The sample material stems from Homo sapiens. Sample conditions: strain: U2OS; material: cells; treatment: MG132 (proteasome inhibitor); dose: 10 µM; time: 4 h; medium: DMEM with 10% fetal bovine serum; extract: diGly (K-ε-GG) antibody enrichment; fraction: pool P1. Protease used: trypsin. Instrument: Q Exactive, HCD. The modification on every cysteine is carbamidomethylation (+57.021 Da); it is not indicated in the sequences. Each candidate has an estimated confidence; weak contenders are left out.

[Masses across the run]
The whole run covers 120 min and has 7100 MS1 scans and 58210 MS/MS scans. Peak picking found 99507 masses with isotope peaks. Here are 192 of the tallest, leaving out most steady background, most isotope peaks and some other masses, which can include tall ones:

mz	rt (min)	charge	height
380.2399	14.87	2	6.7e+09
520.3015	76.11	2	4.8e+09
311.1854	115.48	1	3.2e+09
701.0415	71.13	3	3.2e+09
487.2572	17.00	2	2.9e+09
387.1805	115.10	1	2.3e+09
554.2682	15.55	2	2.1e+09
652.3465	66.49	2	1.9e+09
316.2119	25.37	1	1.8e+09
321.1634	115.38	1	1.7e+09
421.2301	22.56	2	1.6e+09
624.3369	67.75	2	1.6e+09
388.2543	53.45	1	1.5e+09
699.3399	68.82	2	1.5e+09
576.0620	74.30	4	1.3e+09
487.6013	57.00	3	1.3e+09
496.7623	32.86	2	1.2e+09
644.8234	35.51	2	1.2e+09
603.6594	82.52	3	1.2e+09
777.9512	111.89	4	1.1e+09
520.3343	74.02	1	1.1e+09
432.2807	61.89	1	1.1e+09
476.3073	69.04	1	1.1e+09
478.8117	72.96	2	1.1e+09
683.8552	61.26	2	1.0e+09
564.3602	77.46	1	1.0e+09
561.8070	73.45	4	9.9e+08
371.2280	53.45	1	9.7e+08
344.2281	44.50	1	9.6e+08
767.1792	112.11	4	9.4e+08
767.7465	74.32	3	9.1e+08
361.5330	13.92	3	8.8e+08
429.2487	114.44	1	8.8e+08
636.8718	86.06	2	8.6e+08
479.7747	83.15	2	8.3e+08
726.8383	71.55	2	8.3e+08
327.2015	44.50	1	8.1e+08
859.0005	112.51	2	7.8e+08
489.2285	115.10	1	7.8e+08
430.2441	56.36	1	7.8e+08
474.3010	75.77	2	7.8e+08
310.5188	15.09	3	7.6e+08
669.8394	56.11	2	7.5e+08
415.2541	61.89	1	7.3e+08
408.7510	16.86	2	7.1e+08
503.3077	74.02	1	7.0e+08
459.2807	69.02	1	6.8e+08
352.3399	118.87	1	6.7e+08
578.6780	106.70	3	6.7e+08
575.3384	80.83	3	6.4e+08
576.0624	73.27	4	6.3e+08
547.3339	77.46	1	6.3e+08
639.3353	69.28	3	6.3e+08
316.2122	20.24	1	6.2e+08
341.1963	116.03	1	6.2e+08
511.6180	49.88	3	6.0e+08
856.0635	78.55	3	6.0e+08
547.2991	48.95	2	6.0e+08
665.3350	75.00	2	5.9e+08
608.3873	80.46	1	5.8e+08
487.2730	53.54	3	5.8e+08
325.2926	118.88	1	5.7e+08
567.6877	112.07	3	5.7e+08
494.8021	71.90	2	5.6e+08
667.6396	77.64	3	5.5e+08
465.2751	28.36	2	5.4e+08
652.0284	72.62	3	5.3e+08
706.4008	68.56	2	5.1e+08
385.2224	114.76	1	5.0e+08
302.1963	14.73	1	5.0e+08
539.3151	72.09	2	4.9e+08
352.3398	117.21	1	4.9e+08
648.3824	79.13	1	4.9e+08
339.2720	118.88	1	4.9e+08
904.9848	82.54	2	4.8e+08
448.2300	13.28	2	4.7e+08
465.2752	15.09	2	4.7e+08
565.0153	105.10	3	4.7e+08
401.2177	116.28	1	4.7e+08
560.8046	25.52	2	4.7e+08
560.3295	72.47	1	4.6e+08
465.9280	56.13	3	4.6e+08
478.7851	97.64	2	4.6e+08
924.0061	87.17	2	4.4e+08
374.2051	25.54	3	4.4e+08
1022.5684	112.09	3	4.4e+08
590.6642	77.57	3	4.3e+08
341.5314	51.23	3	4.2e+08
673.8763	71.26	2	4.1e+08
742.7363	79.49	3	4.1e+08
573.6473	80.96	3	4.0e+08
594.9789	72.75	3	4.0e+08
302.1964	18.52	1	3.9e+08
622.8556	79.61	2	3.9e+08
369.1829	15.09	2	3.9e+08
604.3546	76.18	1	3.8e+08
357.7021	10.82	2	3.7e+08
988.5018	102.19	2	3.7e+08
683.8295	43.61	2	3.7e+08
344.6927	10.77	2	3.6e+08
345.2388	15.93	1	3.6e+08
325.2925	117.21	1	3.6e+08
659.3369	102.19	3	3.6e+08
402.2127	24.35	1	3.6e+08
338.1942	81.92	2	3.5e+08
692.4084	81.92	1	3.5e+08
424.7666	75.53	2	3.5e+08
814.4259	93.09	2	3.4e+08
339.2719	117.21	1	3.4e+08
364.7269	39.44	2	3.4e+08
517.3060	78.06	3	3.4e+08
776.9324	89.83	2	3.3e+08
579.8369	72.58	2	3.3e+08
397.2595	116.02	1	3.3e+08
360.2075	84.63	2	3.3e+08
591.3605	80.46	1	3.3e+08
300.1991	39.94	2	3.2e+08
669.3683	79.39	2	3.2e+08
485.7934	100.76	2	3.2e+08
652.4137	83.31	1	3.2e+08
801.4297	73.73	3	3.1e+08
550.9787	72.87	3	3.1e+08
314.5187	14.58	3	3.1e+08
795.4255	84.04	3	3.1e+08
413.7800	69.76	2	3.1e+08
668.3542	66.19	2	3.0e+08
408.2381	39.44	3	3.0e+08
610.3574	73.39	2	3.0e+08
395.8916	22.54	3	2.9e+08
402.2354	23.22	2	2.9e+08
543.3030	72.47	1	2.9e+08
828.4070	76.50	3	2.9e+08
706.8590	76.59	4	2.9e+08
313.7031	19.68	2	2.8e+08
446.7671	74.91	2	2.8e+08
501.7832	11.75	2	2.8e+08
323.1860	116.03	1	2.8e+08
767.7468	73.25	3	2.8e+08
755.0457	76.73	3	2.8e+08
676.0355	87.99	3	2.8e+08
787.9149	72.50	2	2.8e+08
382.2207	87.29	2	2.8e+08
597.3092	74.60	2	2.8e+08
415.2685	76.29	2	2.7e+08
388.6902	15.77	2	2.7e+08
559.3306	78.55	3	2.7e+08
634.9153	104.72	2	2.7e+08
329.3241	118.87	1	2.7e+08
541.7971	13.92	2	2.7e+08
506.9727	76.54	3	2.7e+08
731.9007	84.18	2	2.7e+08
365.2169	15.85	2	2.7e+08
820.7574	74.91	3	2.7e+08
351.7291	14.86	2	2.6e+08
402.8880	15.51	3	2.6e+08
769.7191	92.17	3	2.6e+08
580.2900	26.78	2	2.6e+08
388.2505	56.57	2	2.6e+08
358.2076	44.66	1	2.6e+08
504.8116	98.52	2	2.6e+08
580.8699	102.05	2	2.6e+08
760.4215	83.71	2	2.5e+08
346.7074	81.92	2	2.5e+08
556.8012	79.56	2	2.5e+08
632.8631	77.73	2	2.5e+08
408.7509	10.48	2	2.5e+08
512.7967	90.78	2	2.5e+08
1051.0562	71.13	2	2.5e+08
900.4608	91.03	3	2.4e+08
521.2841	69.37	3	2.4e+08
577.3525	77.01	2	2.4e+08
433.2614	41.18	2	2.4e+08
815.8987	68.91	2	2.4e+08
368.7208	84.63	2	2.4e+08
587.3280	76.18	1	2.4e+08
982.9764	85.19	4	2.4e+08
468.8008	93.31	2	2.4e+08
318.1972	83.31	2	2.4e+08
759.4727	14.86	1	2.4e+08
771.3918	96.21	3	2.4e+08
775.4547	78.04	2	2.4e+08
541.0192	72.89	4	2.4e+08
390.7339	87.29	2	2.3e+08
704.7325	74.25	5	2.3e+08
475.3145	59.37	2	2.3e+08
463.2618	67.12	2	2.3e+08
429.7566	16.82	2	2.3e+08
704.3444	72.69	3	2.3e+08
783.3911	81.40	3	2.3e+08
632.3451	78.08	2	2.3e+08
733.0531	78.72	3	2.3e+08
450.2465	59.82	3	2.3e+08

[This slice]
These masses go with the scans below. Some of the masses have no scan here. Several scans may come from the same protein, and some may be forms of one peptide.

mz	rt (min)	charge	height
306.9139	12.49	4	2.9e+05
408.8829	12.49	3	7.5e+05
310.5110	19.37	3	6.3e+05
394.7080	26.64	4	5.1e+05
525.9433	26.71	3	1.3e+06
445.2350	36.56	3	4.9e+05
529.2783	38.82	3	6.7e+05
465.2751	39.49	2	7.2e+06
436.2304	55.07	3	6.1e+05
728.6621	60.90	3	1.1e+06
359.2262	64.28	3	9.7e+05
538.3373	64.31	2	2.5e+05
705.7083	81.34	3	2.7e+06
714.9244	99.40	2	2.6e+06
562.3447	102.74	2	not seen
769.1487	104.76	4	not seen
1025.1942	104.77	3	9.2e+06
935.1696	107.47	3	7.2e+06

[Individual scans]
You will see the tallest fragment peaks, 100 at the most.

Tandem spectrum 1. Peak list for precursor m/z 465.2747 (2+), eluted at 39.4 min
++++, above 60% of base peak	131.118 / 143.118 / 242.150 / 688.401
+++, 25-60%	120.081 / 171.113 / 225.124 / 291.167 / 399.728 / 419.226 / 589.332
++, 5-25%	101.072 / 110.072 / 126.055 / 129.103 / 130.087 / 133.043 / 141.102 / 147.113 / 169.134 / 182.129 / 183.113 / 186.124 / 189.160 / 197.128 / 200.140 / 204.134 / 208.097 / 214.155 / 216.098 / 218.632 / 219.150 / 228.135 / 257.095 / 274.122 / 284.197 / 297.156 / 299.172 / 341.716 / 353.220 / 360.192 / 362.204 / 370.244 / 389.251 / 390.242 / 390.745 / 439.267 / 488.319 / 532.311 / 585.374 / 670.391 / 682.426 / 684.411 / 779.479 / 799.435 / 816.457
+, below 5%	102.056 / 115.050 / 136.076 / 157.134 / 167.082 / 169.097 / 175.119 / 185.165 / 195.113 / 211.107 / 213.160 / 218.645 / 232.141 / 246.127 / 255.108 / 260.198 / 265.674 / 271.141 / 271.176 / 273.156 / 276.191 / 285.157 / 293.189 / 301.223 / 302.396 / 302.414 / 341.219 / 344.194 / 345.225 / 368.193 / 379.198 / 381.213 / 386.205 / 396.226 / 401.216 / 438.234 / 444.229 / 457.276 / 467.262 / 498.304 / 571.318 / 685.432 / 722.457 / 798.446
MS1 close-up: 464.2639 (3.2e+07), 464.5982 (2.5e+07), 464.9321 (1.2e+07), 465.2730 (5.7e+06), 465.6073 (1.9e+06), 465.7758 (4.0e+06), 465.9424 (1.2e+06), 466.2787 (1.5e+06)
Ions assigned: 101.072 Q immonium, 129.103 y1-H2O, 130.087 y1-NH3, 143.118 int(GL-CO), 147.113 y1, 171.113 int(GL), 186.124 y2-H2O, 200.140 int(QV-CO), 204.134 y2, 214.155 a2, 216.098 int(GAS), 225.124 b2-NH3, 228.135 int(QV), 242.150 b2, 273.156 y3-H2O, 285.157 int(QVG), 291.167 y3, 299.172 int(GLGA), 341.219 b3, 344.194 y4-H2O, 362.204 y4, 381.213 b4-NH3, 399.728 y9-H2O++, 401.216 y5-H2O, 419.226 y5, 532.311 y6, 571.318 y7-H2O, 589.332 y7, 670.391 y8-H2O, 688.401 y8, 798.446 y9-H2O, 799.435 y9-NH3, 816.457 y9
Ranked matches: {"IQVGLGASGK": "99%"}

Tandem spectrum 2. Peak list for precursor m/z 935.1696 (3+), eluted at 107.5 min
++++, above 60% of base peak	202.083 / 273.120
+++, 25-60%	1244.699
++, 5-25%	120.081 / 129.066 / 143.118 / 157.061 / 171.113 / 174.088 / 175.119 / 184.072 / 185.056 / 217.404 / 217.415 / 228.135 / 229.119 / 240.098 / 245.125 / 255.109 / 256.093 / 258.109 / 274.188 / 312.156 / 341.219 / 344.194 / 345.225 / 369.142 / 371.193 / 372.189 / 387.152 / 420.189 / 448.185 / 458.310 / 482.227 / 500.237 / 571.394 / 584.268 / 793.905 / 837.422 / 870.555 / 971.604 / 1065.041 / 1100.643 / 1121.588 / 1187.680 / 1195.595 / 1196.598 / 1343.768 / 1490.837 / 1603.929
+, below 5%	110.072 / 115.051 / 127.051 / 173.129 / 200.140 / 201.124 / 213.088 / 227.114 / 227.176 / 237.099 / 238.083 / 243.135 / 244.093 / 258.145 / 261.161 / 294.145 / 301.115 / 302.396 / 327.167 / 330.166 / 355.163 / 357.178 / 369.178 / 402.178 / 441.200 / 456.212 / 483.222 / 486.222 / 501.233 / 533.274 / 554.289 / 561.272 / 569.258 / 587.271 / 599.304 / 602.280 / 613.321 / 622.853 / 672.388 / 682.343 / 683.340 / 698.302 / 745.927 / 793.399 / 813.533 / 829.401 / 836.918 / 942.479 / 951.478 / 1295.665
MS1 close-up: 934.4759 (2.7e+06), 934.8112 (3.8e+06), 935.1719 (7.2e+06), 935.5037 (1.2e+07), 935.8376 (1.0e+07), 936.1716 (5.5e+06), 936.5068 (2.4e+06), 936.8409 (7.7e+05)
Ions assigned: 120.081 F immonium, 143.118 int(AV-CO), 171.113 int(AV), 173.129 int(TV-CO), 174.088 a2, 175.119 y1, 184.072 b2-H2O, 185.056 b2-NH3, 201.124 int(TV), 202.083 b2, 227.176 int(LL), 229.119 int(VE), 240.098 int(EQ-H2O), 243.135 int(EL), 245.125 a3, 255.109 b3-H2O, 256.093 b3-NH3, 258.109 int(EQ), 258.145 int(SAV), 261.161 int(LF), 273.120 b3, 274.188 y2, 312.156 int(VET-H2O), 330.166 int(VET), 344.194 a4, 345.225 y3, 355.163 b4-NH3, 357.178 int(VEQ), 369.142 int(EQE-H2O), 371.193 int(QEL), 372.189 b4, 387.152 int(EQE), 458.310 y4, 483.222 b5-H2O, 486.222 int(VEQE), 500.237 int(EQEL), 501.233 b5, 571.394 y5, 584.268 b6-H2O, 602.280 b6, 622.853 y11++, 672.388 y12++, 683.340 b7-H2O, 745.927 y13++, 813.533 y6, 870.555 y7, 971.604 y8, 1100.643 y9, 1187.680 y10, 1244.699 y11, 1343.768 y12, 1490.837 y13, 1603.929 y14
Ranked matches: {"NSAVETVEQELLFVGSETGK[GG]LLAVR": "99%"}
Probable second peptide in the scan: DGAGFLINLIDSPGHVDFSSEVTAALR (3+, m/z 934.48): 244.093 b3, 301.115 b4, 448.185 b5, 561.272 b6, 1195.595 y11

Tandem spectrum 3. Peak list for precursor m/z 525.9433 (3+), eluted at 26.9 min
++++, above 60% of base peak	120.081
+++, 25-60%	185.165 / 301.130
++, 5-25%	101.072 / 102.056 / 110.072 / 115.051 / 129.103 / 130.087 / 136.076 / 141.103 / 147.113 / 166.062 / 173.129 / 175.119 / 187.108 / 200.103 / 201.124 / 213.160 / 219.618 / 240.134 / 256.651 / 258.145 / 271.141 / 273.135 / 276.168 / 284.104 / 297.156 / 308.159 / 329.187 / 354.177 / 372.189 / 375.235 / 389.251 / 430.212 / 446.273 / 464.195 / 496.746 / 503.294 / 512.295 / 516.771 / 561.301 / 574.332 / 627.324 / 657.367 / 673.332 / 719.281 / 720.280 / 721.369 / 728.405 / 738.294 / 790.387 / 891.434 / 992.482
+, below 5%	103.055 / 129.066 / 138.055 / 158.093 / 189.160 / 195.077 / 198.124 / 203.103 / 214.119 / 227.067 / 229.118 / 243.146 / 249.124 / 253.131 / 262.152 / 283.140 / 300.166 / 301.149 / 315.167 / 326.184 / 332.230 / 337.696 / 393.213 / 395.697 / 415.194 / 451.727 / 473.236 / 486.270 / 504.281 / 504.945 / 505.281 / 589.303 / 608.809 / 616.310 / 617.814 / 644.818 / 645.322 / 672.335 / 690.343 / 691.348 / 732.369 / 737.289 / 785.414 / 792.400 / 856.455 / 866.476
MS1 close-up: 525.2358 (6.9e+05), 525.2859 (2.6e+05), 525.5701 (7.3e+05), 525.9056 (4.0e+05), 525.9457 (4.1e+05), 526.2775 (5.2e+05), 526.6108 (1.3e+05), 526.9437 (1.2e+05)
Ions assigned: 102.056 E immonium, 110.072 H immonium, 136.076 Y immonium, 158.093 y1-NH3, 175.119 y1, 185.165 a2, 213.160 b2, 256.651 y4++, 276.168 y2, 375.235 y3, 395.697 y6++, 473.236 int(EK[GG]T), 496.746 y8++, 512.295 y4, 608.809 y9-H2O++, 617.814 y9++, 627.324 y5, 673.332 y10-H2O++, 790.387 y6, 891.434 y7, 992.482 y8
Ranked matches: {"LVEK[GG]TTYDHVTR": "99%"}

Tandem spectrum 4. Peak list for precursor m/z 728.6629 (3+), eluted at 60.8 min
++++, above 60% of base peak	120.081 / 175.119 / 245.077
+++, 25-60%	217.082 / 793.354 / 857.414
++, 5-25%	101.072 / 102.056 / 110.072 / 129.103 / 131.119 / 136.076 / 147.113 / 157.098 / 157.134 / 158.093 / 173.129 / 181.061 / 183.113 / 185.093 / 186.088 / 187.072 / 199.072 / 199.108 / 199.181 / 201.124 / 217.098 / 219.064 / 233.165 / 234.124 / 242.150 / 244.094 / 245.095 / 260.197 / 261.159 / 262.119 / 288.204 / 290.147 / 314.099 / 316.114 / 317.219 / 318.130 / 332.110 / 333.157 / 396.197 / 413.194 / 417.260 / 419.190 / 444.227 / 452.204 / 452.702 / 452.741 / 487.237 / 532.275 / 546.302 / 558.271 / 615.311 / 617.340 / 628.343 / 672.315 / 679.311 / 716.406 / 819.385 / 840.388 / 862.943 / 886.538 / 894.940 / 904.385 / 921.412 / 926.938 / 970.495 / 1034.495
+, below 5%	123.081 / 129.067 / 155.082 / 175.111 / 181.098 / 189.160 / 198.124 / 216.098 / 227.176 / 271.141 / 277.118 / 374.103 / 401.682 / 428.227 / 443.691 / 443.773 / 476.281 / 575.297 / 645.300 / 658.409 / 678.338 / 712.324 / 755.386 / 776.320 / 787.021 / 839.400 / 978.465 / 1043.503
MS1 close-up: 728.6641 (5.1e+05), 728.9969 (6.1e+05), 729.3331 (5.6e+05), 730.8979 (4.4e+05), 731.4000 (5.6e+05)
Ions assigned: 101.072 Q immonium, 102.056 E immonium, 120.081 F immonium, 157.098 int(SP-CO), 158.093 y1-NH3, 175.119 y1, 185.093 int(SP), 186.088 int(AN), 217.082 a2, 233.165 int(FL-CO), 234.124 int(NF-CO), 242.150 int(LQ), 245.077 b2, 245.095 int(PM[Oxidation]), 261.159 int(FL), 262.119 int(NF), 290.147 y2, 314.099 b3-H2O, 332.110 b3, 333.157 int(ANF), 419.190 y3, 428.227 int(K[GG]AN), 452.204 y7-H2O++, 452.702 y7-H2O++ iso1, 487.237 int(PM[Oxidation]K[GG]), 532.275 y4, 558.271 int(PM[Oxidation]K[GG]A), 575.297 int(K[GG]ANF), 615.311 y5-CH4SO, 672.315 int(PM[Oxidation]K[GG]AN), 679.311 y5, 776.320 y6-NH3, 793.354 y6, 819.385 int(PM[Oxidation]K[GG]ANF), 857.414 y7-CH4SO, 894.940 y14-CH4SO++, 904.385 y7-NH3, 921.412 y7, 926.938 y14++, 970.495 y8-CH4SO, 1034.495 y8
Ranked matches: {"DESPM[Oxidation]K[GG]ANFLQNM[Oxidation]IEDR": "99%"}

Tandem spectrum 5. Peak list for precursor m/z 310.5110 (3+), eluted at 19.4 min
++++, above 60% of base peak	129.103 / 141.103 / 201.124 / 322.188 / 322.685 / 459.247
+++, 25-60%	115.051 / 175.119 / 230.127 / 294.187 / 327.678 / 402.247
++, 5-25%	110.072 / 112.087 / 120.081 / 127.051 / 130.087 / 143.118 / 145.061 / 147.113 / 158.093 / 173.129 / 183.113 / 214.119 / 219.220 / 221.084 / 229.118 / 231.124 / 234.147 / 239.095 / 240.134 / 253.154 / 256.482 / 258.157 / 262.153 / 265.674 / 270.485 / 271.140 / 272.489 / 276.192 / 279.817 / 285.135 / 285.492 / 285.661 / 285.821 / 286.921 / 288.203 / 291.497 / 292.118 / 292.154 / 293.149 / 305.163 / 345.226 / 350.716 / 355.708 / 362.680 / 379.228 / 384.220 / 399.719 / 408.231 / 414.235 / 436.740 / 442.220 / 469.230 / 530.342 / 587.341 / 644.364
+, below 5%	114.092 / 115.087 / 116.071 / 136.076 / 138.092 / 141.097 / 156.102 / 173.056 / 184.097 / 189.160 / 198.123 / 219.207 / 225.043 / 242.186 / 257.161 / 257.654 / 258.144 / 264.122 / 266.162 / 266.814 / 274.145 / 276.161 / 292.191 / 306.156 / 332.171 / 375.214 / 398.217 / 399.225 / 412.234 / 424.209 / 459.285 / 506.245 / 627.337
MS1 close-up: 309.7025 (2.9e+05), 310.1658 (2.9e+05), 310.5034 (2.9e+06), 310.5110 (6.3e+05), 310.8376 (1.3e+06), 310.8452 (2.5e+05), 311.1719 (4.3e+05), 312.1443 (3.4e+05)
Ions assigned: -
Ranked matches: unidentified

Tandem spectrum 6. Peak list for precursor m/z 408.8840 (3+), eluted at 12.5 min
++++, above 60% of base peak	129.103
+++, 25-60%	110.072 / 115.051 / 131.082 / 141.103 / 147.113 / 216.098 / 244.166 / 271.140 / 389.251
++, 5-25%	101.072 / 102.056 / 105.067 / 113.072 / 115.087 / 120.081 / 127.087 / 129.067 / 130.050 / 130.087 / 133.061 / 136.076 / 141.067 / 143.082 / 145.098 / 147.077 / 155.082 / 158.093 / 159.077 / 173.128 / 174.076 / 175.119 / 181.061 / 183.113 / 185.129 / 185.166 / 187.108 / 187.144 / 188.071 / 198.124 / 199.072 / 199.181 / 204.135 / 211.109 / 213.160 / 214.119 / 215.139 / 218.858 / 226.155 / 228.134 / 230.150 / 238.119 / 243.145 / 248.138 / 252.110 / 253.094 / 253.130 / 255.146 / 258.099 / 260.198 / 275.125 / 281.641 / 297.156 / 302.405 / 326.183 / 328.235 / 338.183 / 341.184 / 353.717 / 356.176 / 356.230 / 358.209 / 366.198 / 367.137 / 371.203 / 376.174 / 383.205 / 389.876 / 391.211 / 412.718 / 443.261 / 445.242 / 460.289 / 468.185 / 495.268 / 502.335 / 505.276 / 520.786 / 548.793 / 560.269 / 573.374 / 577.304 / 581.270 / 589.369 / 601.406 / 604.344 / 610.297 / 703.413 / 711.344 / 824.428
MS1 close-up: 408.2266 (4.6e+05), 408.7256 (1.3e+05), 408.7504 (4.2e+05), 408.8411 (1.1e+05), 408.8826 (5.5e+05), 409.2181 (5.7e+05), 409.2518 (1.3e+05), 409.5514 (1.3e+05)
Ions assigned: 110.072 H immonium, 129.103 y1-H2O, 130.087 y1-NH3, 131.082 a2, 141.067 b2-H2O, 147.113 y1, 159.077 b2, 226.155 y2-H2O, 244.166 y2, 248.138 y4++, 341.184 y3-NH3, 356.176 y6++, 358.209 y3, 367.137 int(DHN), 383.205 b3-H2O, 412.718 y7++, 443.261 int(SK[GG]L), 468.185 int(TDHN), 495.268 y4, 577.304 y9++, 610.297 y5, 711.344 y6, 824.428 y7
Ranked matches: {"ASK[GG]LTDHNPK": "99%"}

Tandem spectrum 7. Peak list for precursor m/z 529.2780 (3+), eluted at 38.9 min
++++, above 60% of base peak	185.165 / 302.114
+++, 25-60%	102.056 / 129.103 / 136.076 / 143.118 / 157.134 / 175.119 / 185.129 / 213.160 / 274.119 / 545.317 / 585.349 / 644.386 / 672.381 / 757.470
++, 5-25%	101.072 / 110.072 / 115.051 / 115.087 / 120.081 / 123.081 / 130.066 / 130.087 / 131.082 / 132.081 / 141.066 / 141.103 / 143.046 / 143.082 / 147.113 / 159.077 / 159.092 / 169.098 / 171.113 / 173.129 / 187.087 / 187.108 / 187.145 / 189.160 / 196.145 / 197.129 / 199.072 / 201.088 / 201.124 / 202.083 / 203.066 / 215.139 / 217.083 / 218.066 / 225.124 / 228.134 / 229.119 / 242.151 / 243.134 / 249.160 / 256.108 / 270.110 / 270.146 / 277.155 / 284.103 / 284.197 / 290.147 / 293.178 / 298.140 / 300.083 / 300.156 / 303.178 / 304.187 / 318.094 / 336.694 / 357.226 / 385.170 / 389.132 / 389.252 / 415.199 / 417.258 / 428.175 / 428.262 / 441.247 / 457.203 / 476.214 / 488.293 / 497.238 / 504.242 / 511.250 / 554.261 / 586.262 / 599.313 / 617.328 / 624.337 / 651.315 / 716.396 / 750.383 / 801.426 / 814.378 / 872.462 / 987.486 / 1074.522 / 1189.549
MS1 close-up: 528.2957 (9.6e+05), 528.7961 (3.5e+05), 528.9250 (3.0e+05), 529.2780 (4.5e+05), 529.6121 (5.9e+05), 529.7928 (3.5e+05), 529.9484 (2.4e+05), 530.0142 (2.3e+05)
Ions assigned: 102.056 E immonium, 175.119 y1, 185.165 a2, 213.160 b2, 284.197 b3, 293.178 y4++, 300.083 int(DSD-H2O), 300.156 int(AID), 318.094 int(DSD), 336.694 y5++, 385.170 int(AESP), 389.132 int(DSDA), 417.258 y2, 488.293 y3, 585.349 y4, 672.381 y5, 801.426 y6, 872.462 y7, 987.486 y8, 1074.522 y9, 1189.549 y10
Ranked matches: {"VIAIDSDAESPAK[GG]R": "99%"}

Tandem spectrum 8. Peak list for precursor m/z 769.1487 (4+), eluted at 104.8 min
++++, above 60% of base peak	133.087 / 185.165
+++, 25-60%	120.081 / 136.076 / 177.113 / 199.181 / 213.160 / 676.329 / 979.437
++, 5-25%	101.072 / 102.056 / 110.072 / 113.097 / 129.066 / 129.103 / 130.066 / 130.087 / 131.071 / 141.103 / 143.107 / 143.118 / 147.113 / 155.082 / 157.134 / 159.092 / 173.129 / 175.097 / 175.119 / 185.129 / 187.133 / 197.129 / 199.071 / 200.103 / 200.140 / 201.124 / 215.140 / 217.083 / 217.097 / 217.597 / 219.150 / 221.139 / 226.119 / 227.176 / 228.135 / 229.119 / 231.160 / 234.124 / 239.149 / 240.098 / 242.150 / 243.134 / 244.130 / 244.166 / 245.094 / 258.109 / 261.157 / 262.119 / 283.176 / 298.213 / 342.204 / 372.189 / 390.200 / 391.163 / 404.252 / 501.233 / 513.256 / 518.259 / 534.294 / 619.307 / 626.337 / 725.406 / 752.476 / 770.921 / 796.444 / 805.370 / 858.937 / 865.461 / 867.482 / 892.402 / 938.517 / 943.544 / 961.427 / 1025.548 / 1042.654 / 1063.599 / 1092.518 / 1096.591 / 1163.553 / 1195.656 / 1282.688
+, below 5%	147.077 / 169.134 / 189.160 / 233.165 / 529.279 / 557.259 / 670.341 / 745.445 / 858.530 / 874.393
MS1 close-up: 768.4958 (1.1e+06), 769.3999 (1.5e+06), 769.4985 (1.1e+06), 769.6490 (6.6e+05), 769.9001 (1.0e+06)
Ions assigned: 101.072 Q immonium, 102.056 E immonium, 129.103 y1-H2O, 130.087 y1-NH3, 136.076 Y immonium, 147.113 y1, 185.165 a2, 213.160 b2, 226.119 int(GPA), 244.130 y2-NH3, 261.157 y2, 342.204 b3, 372.189 y3-H2O, 390.200 y3, 501.233 y4-NH3, 518.259 y4, 619.307 b6, 676.329 y6, 770.921 b14++, 805.370 y7, 874.393 y8-H2O, 892.402 y8, 961.427 y9-H2O, 979.437 y9, 1092.518 y10, 1163.553 y11
Ranked matches: {"LVEGYGPAGK[GG]ILLDLEQALSSEGTQENK": "99%"}

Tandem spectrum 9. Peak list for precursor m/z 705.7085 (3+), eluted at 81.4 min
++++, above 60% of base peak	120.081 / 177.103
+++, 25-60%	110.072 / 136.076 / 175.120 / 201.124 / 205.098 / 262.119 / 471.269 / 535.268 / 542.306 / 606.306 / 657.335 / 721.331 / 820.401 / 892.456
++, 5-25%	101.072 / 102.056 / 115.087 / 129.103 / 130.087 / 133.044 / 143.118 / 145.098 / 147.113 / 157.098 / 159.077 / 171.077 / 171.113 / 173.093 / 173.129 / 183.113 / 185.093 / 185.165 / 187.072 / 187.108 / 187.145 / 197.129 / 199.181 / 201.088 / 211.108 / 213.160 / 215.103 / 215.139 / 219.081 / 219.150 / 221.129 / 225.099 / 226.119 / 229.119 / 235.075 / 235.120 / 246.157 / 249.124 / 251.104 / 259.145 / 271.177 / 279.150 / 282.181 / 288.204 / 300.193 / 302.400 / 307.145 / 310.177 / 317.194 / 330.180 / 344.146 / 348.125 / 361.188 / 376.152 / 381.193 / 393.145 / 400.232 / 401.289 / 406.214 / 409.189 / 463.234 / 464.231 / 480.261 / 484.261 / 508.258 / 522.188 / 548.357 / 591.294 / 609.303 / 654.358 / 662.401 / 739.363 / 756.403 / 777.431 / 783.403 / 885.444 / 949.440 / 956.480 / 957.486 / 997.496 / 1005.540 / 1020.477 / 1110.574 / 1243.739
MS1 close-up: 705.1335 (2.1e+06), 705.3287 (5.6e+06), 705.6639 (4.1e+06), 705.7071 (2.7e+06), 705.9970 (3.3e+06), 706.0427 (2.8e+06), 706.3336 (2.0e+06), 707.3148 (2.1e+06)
Ions assigned: 101.072 Q immonium, 102.056 E immonium, 120.081 F immonium, 157.098 a2, 175.120 y1, 185.093 b2, 271.177 y2-NH3, 288.204 y2, 344.146 int(EVD), 401.289 y3, 548.357 y4, 654.358 b5, 662.401 y5, 777.431 y6, 783.403 b6, 892.456 y7, 997.496 b8, 1005.540 y8, 1110.574 b9
Ranked matches: {"SPQK[GG]VEVDIIDDNFILR": "99%"}

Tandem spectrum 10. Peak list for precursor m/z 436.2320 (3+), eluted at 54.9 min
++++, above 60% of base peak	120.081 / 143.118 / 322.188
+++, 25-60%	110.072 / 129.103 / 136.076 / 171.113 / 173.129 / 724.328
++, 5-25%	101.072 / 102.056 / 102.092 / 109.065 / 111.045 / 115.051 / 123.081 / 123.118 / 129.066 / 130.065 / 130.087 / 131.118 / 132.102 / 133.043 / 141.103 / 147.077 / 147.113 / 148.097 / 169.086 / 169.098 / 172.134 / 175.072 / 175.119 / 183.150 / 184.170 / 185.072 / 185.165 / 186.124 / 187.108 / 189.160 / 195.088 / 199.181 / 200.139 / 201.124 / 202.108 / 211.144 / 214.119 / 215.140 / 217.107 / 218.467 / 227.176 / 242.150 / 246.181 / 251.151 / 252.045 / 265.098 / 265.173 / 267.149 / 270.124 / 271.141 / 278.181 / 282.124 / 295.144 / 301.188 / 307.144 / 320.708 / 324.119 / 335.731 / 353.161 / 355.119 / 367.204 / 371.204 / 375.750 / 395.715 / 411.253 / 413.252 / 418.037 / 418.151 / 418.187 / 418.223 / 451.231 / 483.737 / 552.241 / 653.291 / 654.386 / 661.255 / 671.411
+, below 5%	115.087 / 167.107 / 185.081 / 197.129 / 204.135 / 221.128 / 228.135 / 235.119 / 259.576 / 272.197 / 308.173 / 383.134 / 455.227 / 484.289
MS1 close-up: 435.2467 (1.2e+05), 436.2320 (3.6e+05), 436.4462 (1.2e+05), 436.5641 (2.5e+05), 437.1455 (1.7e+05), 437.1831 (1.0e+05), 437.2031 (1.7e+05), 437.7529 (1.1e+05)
Ions assigned: 120.081 F immonium, 143.118 a2, 171.113 b2, 175.119 y1, 322.188 y2, 371.204 int(GK[GG]A), 413.252 int(LGK[GG]), 483.737 y7++, 484.289 int(LGK[GG]A), 552.241 y4, 653.291 y5, 724.328 y6
Ranked matches: {"GLLGK[GG]ATDDFR": "99%"}

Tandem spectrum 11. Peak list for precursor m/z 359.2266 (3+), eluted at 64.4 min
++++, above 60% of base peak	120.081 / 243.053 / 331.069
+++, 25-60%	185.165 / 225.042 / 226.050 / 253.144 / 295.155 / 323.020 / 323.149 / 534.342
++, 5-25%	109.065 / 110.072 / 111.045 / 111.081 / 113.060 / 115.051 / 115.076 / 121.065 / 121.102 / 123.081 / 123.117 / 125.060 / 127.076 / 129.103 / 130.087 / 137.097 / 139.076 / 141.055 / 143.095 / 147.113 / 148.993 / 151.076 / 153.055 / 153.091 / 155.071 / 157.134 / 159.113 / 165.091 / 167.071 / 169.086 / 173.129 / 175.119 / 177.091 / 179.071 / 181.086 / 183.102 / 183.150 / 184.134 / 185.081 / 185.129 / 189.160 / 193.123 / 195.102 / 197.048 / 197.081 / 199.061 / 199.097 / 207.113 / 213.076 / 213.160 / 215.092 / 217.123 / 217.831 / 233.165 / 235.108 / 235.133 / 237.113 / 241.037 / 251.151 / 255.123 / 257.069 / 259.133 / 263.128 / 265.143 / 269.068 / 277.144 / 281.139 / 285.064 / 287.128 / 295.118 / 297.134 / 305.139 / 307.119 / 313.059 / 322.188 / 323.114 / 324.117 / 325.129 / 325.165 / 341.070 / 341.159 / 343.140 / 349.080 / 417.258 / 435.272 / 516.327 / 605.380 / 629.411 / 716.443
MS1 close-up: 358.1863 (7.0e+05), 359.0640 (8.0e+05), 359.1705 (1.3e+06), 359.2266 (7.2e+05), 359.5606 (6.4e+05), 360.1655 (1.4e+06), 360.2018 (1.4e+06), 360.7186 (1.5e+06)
Ions assigned: 120.081 F immonium, 175.119 y1, 185.165 a2, 213.160 b2, 417.258 y2, 516.327 y3, 629.411 y4, 716.443 y5
Ranked matches: {"VLFSLVK[GG]R": "99%"}

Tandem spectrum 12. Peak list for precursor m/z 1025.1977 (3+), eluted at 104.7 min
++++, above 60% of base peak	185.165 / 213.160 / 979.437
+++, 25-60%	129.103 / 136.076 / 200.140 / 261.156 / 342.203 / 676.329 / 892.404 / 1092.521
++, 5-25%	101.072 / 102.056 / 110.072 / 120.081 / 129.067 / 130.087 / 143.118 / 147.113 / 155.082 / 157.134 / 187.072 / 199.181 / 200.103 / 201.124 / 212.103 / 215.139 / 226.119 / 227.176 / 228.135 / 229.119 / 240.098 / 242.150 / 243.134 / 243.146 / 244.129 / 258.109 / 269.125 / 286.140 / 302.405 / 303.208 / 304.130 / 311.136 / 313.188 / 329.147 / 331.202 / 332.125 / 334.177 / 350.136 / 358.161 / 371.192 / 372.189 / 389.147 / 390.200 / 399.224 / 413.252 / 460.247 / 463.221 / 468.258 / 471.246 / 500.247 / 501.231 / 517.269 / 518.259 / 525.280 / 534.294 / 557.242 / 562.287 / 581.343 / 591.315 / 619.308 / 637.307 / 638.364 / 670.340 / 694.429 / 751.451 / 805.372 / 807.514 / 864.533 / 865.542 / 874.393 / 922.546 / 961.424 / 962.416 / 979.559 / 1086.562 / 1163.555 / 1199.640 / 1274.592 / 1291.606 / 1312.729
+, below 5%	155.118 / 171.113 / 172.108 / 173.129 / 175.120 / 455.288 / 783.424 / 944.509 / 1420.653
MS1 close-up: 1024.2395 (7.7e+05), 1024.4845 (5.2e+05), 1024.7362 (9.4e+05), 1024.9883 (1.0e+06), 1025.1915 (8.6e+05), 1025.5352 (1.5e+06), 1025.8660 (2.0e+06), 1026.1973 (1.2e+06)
Same neutral mass as scan 8, at another charge and at about the same time. The peaks in common include that scan's y3, y4, y6, y7, y8, y9, y10 and y11.
Ions assigned: 101.072 Q immonium, 102.056 E immonium, 129.067 int(AG), 129.103 y1-H2O, 130.087 y1-NH3, 136.076 Y immonium, 147.113 y1, 155.082 int(GP), 172.108 int(QA-CO), 173.129 int(LS-CO), 185.165 a2, 187.072 int(EG), 199.181 int(IL-CO), 200.103 int(QA), 201.124 int(LS), 213.160 b2, 215.139 int(LE-CO), 226.119 int(GPA), 227.176 int(IL), 229.119 int(VE), 240.098 int(EQ-H2O), 243.134 int(LE), 243.146 y2-H2O, 244.129 y2-NH3, 258.109 int(EQ), 261.156 y2, 286.140 int(VEG), 311.136 int(EQA-H2O), 313.188 int(QAL), 329.147 int(EQA), 332.125 int(EGY-H2O), 342.203 b3, 350.136 int(EGY), 358.161 int(DLE), 371.192 int(LEQ), 372.189 y3-H2O, 390.200 y3, 399.224 b4, 413.252 int(GK[GG]I), 455.288 int(ILLD), 468.258 int(PAGK[GG]), 471.246 int(LDLE), 500.247 y4-H2O, 501.231 y4-NH3, 518.259 y4, 534.294 a5, 562.287 b5, 581.343 int(PAGK[GG]I), 591.315 b11-H2O++, 619.308 b6, 637.307 y12-H2O++, 676.329 y6, 694.429 int(PAGK[GG]IL), 805.372 y7, 874.393 y8-H2O, 892.404 y8, 961.424 y9-H2O, 962.416 y9-NH3, 979.437 y9, 1086.562 b10, 1092.521 y10, 1163.555 y11, 1199.640 b11, 1274.592 y12-NH3, 1291.606 y12, 1312.729 b12, 1420.653 y13
Ranked matches: {"LVEGYGPAGK[GG]ILLDLEQALSSEGTQENK": "99%"}

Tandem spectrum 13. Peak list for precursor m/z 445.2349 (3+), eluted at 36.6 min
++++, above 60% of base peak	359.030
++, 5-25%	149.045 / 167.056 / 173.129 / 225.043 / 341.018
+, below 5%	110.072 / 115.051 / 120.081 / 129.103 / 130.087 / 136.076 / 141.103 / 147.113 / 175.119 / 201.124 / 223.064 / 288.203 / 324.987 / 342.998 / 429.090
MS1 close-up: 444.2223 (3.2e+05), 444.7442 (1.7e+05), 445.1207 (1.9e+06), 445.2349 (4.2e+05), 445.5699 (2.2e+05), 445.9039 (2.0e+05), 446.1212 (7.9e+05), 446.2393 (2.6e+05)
Ions assigned: 173.129 a2, 175.119 y1, 201.124 b2, 288.203 y2
Ranked matches: {"SLK[GG]DINNM[Oxidation]IR": "90%"}

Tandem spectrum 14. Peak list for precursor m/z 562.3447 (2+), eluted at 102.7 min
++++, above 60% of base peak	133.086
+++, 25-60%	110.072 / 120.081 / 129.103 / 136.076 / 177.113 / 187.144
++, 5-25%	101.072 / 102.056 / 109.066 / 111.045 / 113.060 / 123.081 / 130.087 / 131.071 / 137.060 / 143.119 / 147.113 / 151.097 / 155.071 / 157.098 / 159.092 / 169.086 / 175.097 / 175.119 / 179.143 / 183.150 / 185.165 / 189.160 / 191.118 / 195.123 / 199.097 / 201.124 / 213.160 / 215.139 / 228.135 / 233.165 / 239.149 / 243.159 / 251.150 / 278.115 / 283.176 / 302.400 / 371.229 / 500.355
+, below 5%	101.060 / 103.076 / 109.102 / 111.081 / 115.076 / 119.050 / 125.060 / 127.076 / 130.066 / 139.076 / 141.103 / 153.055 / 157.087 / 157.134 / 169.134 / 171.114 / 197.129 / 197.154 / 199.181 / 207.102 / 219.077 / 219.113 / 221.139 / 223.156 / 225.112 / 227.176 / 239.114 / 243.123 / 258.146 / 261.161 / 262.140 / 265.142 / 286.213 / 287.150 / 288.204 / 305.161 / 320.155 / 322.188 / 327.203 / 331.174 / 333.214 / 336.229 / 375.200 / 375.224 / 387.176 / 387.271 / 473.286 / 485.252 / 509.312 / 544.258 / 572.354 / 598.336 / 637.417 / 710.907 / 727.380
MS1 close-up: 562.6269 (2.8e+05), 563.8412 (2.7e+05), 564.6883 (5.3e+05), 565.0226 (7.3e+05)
Ions assigned: -
Ranked matches: no confident match

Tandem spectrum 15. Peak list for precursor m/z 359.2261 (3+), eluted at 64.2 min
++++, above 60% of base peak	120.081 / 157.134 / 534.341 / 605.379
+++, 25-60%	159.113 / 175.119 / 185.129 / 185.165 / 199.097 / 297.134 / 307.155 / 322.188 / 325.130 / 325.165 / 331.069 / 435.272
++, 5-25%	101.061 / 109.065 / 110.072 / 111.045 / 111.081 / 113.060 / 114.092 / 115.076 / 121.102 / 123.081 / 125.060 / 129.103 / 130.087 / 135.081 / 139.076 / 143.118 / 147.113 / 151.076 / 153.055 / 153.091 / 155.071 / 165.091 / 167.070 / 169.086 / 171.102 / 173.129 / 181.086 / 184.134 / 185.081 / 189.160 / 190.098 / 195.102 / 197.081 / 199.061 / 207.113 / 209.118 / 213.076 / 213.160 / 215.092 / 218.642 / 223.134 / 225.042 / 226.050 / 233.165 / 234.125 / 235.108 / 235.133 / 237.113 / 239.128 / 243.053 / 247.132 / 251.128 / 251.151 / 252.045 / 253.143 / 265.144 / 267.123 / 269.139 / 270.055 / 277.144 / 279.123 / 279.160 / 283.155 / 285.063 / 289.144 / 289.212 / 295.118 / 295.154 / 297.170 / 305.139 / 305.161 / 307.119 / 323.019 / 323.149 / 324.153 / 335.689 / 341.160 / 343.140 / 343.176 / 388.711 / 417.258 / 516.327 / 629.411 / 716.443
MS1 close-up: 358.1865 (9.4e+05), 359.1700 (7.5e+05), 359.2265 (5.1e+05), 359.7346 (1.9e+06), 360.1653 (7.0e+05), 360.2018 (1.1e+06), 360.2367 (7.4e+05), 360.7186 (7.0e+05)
The same precursor as scan 11 and at about the same time. Shared peaks include scan 11's b2, y1, y2, y3, y4 and y5.
Ions assigned: 120.081 F immonium, 175.119 y1, 185.165 a2, 213.160 b2, 417.258 y2, 516.327 y3, 629.411 y4, 716.443 y5
Ranked matches: {"VLFSLVK[GG]R": "90%"}

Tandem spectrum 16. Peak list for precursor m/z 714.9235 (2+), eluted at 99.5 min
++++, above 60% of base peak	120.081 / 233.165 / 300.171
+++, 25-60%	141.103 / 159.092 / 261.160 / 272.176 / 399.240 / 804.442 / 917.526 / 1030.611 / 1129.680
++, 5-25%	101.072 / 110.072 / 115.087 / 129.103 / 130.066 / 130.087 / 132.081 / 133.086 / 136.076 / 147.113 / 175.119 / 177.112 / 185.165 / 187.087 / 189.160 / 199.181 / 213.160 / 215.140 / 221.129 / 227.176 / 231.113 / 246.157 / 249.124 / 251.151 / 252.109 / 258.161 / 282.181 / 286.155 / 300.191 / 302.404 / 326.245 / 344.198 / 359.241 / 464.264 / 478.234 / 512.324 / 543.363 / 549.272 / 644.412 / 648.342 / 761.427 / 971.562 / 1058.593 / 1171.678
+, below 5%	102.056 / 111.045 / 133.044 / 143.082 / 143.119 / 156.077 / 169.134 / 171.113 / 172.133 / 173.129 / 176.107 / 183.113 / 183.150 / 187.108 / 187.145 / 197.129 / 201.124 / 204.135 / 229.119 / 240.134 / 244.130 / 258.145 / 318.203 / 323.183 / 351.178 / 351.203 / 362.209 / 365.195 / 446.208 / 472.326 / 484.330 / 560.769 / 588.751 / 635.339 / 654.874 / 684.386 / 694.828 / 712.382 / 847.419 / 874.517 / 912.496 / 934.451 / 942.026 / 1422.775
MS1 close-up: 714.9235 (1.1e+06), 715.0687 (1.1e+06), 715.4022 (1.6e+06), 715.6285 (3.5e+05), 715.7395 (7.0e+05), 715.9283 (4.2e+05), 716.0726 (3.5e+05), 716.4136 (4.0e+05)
Ions assigned: 133.044 C(cam) immonium, 159.092 W immonium, 175.119 y1, 246.157 y2, 272.176 a2, 300.171 b2, 326.245 int(VLI), 359.241 y3, 399.240 b3, 446.208 int(ICTA), 472.326 y4, 484.330 a4, 512.324 b4, 543.363 y5, 644.412 y6, 804.442 y7, 917.526 y8, 1030.611 y9, 1129.680 y10
Ranked matches: {"IWVLICTALLAR": "99%"}

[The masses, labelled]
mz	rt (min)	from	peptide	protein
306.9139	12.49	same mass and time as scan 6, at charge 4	ASK[GG]LTDHNPK	CUL7 (or a close relative)
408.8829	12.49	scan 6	ASK[GG]LTDHNPK	CUL7 (or a close relative)
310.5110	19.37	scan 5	unknown	-
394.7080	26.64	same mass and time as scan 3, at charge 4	LVEK[GG]TTYDHVTR	TRUB2
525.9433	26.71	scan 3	LVEK[GG]TTYDHVTR	TRUB2
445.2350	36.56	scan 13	SLK[GG]DINNM[Oxidation]IR	RBL1
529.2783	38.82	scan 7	VIAIDSDAESPAK[GG]R	RBL1
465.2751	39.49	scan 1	IQVGLGASGK	CUL7
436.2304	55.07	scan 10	GLLGK[GG]ATDDFR	TRUB2
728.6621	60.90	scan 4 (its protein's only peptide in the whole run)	DESPM[Oxidation]K[GG]ANFLQNM[Oxidation]IEDR	SEC24A (rests on one peptide)
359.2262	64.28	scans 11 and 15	VLFSLVK[GG]R	CUL7
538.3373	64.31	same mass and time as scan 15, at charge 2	VLFSLVK[GG]R	CUL7
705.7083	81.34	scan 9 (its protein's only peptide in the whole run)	SPQK[GG]VEVDIIDDNFILR	IFNAR1 (rests on one peptide)
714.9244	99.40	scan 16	IWVLICTALLAR	DDX52
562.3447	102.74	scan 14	unknown	-
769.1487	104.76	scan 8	LVEGYGPAGK[GG]ILLDLEQALSSEGTQENK	CUL7
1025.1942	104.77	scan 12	LVEGYGPAGK[GG]ILLDLEQALSSEGTQENK	CUL7
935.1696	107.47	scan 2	NSAVETVEQELLFVGSETGK[GG]LLAVR	DDX52

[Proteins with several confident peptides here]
- Scans 1, 6, 8, 11, 12 and 15: 4 peptides of Cullin-7 (CUL7, Q14999). These scans cover residues 249-256, 624-651, 853-862 and 1340-1349 of its 1698 residues. 1 of the peptides could also come from a close relative.
- Scans 2 and 16: 2 peptides of Probable ATP-dependent RNA helicase DDX52 (DDX52, Q9Y2R4). These scans cover residues 380-404 and 463-474 of its 599 residues.
- Scans 3 and 10: 2 peptides of Pseudouridylate synthase TRUB2, mitochondrial (TRUB2, O95900). These scans cover residues 132-142 and 147-158 of its 331 residues.
- Scans 7 and 13: 2 peptides of Retinoblastoma-like protein 1 (RBL1, P28749). These scans cover residues 1013-1022 and 1032-1045 of its 1068 residues.